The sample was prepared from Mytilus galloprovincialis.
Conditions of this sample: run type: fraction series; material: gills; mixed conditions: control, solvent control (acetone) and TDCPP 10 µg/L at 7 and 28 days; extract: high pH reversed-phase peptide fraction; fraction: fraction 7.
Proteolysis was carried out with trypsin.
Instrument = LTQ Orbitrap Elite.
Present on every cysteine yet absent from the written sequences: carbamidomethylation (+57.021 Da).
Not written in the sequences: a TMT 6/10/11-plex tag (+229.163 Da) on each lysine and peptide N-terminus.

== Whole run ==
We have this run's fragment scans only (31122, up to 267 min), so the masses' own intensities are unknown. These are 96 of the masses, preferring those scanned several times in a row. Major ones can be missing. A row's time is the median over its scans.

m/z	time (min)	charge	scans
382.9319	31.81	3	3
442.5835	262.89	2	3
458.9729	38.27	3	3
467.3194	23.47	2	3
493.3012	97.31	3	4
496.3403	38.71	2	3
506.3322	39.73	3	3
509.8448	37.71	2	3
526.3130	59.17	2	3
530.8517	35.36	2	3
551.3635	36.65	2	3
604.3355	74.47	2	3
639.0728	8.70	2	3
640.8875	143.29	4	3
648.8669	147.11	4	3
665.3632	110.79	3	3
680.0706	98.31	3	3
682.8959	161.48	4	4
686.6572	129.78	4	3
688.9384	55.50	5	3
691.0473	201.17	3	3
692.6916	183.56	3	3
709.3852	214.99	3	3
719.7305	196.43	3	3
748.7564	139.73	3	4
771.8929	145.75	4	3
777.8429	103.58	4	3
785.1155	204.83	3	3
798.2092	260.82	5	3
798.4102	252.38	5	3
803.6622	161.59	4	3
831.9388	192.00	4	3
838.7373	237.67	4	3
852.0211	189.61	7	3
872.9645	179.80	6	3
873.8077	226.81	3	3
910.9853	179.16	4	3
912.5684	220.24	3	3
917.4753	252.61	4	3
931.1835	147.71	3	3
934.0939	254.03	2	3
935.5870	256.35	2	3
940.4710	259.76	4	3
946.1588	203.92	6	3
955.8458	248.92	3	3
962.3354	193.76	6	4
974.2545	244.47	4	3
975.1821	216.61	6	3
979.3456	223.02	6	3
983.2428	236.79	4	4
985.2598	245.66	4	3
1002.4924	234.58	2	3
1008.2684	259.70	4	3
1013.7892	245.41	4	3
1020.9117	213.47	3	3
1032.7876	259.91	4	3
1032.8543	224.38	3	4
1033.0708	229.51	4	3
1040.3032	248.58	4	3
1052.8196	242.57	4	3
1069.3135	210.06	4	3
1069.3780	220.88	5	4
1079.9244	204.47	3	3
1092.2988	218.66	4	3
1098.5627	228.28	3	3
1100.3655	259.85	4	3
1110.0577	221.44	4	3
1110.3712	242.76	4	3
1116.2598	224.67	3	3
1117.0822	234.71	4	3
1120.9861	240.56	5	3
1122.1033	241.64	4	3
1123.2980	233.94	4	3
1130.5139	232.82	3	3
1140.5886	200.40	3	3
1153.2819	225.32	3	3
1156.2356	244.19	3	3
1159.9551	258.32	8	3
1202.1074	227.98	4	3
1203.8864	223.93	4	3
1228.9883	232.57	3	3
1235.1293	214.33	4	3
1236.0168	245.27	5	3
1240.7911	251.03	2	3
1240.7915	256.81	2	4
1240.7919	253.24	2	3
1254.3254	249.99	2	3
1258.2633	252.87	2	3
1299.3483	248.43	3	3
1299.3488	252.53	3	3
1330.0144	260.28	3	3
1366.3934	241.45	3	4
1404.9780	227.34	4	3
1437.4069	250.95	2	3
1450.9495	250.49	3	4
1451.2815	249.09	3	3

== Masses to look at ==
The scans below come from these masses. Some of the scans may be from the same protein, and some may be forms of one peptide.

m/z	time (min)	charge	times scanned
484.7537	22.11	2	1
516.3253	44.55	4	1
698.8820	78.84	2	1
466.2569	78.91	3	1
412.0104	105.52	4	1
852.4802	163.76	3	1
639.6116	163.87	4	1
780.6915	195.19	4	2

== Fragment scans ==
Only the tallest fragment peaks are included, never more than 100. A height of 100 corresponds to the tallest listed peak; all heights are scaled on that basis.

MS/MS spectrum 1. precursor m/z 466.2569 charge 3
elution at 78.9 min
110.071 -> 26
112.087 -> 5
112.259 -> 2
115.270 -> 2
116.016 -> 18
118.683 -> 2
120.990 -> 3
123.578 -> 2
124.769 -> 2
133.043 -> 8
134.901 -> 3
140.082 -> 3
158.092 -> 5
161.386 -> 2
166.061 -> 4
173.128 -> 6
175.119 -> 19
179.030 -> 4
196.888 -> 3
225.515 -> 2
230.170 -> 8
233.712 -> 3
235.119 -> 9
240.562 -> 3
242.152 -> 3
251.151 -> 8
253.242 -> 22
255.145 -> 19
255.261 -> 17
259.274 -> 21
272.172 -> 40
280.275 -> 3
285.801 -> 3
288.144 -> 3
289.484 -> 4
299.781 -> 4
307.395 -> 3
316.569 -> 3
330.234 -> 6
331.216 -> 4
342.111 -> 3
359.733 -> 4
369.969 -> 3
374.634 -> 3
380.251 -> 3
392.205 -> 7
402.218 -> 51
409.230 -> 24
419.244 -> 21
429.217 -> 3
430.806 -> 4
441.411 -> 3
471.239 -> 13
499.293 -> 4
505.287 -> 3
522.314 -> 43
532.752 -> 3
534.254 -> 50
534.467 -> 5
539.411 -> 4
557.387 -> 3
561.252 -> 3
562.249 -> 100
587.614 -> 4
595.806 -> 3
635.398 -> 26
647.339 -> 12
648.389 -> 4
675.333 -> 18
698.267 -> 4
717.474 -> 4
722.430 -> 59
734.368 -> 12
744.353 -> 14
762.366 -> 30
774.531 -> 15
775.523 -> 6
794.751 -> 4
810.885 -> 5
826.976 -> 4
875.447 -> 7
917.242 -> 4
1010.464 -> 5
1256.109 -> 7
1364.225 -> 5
Annotation: 175.119 -> y1 +R; 272.172 -> y2 +P; 409.230 -> y3 +H; 522.314 -> y4 +I; 635.398 -> y5 +I; 722.430 -> y6 +S; 402.218 -> b2 +GD; 562.249 -> b3 +C; 675.333 -> b4 +I; 762.366 -> b5 +S; 875.447 -> b6 +I; 158.092 -> y1-NH3; 255.145 -> y2-NH3; 392.205 -> y3-NH3; 505.287 -> y4-NH3; 744.353 -> b5-H2O; 534.254 -> a3; 647.339 -> a4; 734.368 -> a5; 235.119 -> int HP; 251.151 -> int IH; 110.071 -> imm(H); 112.087 -> imm(R-NH3); 133.043 -> imm(C(cam)); 230.170 -> whole tag
Potential peptides:
#1 GDCISIIHPR (near certain)
Protein: Putative C1q domain containing protein MgC1q8 (MgC1q8, F0V445)

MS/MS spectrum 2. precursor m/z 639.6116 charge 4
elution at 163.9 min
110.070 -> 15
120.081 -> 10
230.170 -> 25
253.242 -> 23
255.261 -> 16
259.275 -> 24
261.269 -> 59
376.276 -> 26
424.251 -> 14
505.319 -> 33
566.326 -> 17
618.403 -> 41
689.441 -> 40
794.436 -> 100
Annotation: 376.276 -> y1 +K; 505.319 -> y2 +E; 618.403 -> y3 +L; 689.441 -> y4 +A; 424.251 -> b2 +GH; 566.326 -> b4 +AA; 794.436 -> b6 +LD; 110.070 -> imm(H); 120.081 -> imm(F); 230.170 -> whole tag
Potential peptides:
#1 GHAALDPFASGSLQATLALEK (very likely)
Protein: a variant or close relative of Putative C1q domain containing protein MgC1q8 (MgC1q8, F0V445)

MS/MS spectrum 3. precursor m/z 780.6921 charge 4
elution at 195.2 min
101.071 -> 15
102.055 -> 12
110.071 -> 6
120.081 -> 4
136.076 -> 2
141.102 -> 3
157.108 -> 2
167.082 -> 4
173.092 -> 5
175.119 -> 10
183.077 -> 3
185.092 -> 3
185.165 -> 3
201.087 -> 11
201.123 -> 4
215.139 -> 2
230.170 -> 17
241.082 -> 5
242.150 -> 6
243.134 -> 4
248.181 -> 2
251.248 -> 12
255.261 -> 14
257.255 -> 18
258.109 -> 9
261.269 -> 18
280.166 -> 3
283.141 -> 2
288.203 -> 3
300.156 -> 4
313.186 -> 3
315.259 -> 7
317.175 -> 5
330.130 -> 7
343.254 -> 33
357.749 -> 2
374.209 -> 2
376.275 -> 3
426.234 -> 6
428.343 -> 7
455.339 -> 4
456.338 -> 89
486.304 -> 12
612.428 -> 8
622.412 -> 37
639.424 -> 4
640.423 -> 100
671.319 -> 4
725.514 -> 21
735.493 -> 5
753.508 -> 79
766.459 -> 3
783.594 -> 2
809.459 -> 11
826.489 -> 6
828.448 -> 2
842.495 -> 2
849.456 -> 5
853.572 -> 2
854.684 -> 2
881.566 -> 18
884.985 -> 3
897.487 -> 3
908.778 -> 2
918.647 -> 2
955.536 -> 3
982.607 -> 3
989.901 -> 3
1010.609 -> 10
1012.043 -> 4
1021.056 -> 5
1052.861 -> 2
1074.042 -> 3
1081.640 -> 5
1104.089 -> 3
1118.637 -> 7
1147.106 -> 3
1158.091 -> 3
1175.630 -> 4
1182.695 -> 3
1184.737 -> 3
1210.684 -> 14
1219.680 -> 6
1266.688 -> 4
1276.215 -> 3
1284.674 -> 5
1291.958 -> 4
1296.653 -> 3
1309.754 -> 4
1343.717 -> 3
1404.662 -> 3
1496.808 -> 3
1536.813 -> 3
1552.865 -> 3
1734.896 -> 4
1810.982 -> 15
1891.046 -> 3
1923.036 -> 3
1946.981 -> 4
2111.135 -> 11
Annotation: 175.119 -> y1 +R; 288.203 -> y2 +I; 486.304 -> y4 +PT; 826.489 -> y7 +PSR; 849.456 -> y14++; 1810.982 -> y15 +L; 955.536 -> y16++ +V; 343.254 -> b1 +L; 456.338 -> b2 +I; 640.423 -> b4 +PS; 753.508 -> b5 +L; 881.566 -> b6 +Q; 1010.609 -> b7 +E; 1081.640 -> b8 +A; 1210.684 -> b9 +E; 1309.754 -> b10 +V; 157.108 -> y1-H2O; 809.459 -> y7-NH3; 897.487 -> y15-NH3++; 622.412 -> b4-H2O; 735.493 -> b5-H2O; 315.259 -> a1; 428.343 -> a2; 612.428 -> a4; 725.514 -> a5; 853.572 -> a6; 982.607 -> a7; 1182.695 -> a9; 167.082 -> int PS-H2O; 173.092 -> int EA-CO; 183.077 -> int EA-H2O; 185.092 -> int PS; 201.087 -> int EA; 201.123 -> int SL; 215.139 -> int TI; 242.150 -> int LQ; 243.134 -> int LE; 258.109 -> int QE; 300.156 -> int AEV; 330.130 -> int EAE; 426.234 -> int PSLQ; 101.071 -> imm(Q); 102.055 -> imm(E); 230.170 -> whole tag
Potential peptides:
#1 LIPSLQEAEVLEEWTGLRPSRPTIR (near certain)
Protein: D-amino-acid oxidase (MGAL_10B010432, A0A8B6CHT6)

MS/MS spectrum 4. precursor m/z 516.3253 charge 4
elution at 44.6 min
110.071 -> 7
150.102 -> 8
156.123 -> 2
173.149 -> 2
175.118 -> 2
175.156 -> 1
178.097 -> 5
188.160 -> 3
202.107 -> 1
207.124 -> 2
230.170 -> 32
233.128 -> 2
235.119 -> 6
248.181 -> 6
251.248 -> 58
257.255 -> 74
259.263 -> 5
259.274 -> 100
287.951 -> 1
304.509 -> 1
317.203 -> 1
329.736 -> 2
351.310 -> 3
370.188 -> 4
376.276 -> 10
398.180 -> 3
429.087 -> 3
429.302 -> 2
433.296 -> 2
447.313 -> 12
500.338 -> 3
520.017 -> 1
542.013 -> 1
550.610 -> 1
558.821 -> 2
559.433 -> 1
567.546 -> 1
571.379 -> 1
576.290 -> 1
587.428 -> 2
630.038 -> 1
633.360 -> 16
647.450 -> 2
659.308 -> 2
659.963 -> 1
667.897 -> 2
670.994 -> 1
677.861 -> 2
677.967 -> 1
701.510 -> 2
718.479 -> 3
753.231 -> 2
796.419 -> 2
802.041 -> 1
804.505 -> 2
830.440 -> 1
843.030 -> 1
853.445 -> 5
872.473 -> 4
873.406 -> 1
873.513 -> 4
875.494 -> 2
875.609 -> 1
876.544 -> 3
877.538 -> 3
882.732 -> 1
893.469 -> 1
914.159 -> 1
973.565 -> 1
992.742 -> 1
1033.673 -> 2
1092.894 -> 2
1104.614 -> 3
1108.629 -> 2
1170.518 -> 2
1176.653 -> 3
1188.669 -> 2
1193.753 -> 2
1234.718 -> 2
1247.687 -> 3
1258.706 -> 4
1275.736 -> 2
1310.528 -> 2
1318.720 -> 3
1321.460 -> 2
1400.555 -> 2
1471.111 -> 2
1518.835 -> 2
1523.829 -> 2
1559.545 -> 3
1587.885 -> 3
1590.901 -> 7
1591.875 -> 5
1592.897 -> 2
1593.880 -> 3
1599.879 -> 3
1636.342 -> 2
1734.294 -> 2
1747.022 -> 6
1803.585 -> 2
Annotation: 376.276 -> y1 +K; 447.313 -> y2 +A; 875.609 -> y4 +AK; 1033.673 -> y6 +SA; 587.428 -> b1 +K; 329.736 -> b2++ +A; 558.821 -> b8++; 1258.706 -> b10 +AA; 429.302 -> y2-H2O; 559.433 -> a1; 701.510 -> a3; 230.170 -> whole tag
Potential peptides:
#1 KAAAGGDSAAKAK (very likely)
Protein: Uncharacterized protein (MGAL_10B073711, A0A8B6FF45)

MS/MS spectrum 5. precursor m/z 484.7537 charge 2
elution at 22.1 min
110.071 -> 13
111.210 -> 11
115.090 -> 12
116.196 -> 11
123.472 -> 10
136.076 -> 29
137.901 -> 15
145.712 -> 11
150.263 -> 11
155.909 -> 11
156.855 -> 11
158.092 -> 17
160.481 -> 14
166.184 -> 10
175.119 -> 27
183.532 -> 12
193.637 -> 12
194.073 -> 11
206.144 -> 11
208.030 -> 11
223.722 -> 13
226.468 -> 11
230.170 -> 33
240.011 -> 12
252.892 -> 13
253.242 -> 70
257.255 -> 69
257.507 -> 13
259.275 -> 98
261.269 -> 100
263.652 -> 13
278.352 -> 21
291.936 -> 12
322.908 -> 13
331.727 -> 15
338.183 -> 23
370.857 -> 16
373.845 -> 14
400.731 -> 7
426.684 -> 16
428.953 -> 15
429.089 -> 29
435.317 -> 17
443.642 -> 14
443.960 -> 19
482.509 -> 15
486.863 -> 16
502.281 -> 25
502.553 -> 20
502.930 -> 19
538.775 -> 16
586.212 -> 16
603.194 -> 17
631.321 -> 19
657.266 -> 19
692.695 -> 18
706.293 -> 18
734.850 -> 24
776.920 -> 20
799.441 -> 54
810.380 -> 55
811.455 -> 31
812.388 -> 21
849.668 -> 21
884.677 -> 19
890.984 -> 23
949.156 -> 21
Annotation: none
Potential peptides: not identified

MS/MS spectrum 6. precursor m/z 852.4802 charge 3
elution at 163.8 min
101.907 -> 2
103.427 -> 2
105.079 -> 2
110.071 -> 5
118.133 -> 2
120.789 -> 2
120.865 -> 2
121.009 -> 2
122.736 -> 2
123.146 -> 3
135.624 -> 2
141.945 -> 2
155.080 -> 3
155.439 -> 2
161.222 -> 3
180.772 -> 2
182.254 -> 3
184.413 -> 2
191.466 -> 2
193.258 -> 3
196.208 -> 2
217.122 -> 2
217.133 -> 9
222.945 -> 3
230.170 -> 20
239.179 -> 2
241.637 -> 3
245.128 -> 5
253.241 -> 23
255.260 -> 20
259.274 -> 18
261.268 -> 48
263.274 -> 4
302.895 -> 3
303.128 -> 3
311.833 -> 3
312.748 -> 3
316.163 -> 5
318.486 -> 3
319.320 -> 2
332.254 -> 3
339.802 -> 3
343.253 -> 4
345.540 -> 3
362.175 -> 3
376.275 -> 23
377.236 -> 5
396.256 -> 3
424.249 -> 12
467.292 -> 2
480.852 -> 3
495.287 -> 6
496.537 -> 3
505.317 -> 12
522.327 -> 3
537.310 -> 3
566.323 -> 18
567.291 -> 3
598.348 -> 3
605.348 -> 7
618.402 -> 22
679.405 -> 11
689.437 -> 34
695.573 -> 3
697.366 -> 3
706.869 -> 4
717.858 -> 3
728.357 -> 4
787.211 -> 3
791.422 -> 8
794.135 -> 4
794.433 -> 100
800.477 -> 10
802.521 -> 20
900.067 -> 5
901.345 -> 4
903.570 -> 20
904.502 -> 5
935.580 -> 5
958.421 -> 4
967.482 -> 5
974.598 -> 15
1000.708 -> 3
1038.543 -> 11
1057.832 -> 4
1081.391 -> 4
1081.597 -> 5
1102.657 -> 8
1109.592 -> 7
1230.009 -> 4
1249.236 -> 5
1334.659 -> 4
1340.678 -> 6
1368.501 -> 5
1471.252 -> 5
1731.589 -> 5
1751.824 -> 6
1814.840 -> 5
The same neutral mass as scan 2, at another charge and at about the same time. Shared peaks include that scan's b2, b4, b6, y1, y2, y3 and y4.
Annotation: 376.275 -> y1 +K; 505.317 -> y2 +E; 618.402 -> y3 +L; 689.437 -> y4 +A; 802.521 -> y5 +L; 903.570 -> y6 +T; 974.598 -> y7 +A; 1102.657 -> y8 +Q; 424.249 -> b2 +GH; 495.287 -> b3 +A; 566.323 -> b4 +A; 679.405 -> b5 +L; 794.433 -> b6 +D; 1038.543 -> b8 +PF; 1109.592 -> b9 +A; 1340.678 -> b12 +SGS; 396.256 -> a2; 467.292 -> a3; 1081.597 -> a9; 217.133 -> int PF-CO; 245.128 -> int PF; 303.128 -> int ASGS; 316.163 -> int PFA; 110.071 -> imm(H); 230.170 -> whole tag
Potential peptides:
#1 GHAALDPFASGSLQATLALEK (near certain)
Protein: a variant or close relative of Putative C1q domain containing protein MgC1q8 (MgC1q8, F0V445)

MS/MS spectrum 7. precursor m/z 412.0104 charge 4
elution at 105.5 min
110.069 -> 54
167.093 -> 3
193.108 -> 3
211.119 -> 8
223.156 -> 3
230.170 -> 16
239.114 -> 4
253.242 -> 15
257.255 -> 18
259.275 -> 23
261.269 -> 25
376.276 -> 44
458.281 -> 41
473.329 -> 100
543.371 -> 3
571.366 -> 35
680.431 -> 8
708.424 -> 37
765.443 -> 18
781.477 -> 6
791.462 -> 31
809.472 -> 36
Annotation: 376.276 -> y1 +K; 473.329 -> y2 +P; 458.281 -> b2 +ID; 571.366 -> b3 +L; 708.424 -> b4 +H; 809.472 -> b5 +T; 791.462 -> b5-H2O; 543.371 -> a3; 680.431 -> a4; 781.477 -> a5; 211.119 -> int HT-CO; 239.114 -> int HT; 110.069 -> imm(H); 230.170 -> whole tag
Potential peptides:
#1 IDLHTHILPK (near certain)
Protein: 2-amino-3-carboxymuconate-6-semialdehyde decarboxylase (MGAL_10B011172, A0A8B6CKV7)

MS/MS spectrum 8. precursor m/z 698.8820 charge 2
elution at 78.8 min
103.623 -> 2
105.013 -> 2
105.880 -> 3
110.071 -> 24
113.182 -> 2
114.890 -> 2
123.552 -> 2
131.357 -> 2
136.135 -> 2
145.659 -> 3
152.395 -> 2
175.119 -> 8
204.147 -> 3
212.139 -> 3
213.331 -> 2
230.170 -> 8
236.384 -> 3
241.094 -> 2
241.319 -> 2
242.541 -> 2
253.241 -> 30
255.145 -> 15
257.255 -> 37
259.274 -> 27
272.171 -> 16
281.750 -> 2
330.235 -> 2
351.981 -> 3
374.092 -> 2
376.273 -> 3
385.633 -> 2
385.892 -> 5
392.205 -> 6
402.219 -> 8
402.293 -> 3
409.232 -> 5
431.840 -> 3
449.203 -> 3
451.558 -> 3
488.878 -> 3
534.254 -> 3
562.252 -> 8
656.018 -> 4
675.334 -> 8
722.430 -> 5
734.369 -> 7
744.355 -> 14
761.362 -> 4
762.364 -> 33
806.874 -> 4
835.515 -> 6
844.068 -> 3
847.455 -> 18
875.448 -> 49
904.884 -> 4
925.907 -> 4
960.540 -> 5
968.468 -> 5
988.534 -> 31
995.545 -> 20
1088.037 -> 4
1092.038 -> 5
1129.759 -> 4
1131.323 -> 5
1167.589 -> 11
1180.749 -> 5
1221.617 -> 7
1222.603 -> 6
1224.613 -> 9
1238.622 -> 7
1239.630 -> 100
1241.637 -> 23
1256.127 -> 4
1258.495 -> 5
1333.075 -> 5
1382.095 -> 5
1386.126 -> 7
Same neutral mass as scan 1, at another charge and at about the same time. The peaks in common include scan 1's b3, b4, b5, b6, y1, y2, y3 and y6.
Annotation: 175.119 -> y1 +R; 272.171 -> y2 +P; 409.232 -> y3 +H; 722.430 -> y6 +SII; 835.515 -> y7 +I; 995.545 -> y8 +C; 402.219 -> b2 +GD; 562.252 -> b3 +C; 675.334 -> b4 +I; 762.364 -> b5 +S; 875.448 -> b6 +I; 988.534 -> b7 +I; 255.145 -> y2-NH3; 392.205 -> y3-NH3; 744.355 -> b5-H2O; 534.254 -> a3; 734.369 -> a5; 847.455 -> a6; 960.540 -> a7; 110.071 -> imm(H); 230.170 -> whole tag
Potential peptides:
#1 GDCISIIHPR (near certain)
Protein: Putative C1q domain containing protein MgC1q8 (MgC1q8, F0V445)

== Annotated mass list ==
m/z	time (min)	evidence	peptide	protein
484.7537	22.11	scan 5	no label	-
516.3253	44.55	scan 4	KAAAGGDSAAKAK	Uncharacterized protein (A0A8B6FF45)
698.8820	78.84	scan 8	GDCISIIHPR	MgC1q8
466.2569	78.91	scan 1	GDCISIIHPR	MgC1q8
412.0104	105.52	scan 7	IDLHTHILPK	2-amino-3-carboxymuconate-6-semialdehyde decarboxylase (A0A8B6CKV7)
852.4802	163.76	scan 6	GHAALDPFASGSLQATLALEK	a variant or close relative of MgC1q8
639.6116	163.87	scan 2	GHAALDPFASGSLQATLALEK	a variant or close relative of MgC1q8
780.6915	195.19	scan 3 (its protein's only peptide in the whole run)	LIPSLQEAEVLEEWTGLRPSRPTIR	D-amino-acid oxidase (A0A8B6CHT6) (rests on one peptide)

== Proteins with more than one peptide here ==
- Scans 1, 2, 6 and 8: 2 peptides of Putative C1q domain containing protein MgC1q8 (MgC1q8, F0V445) or of its close relatives.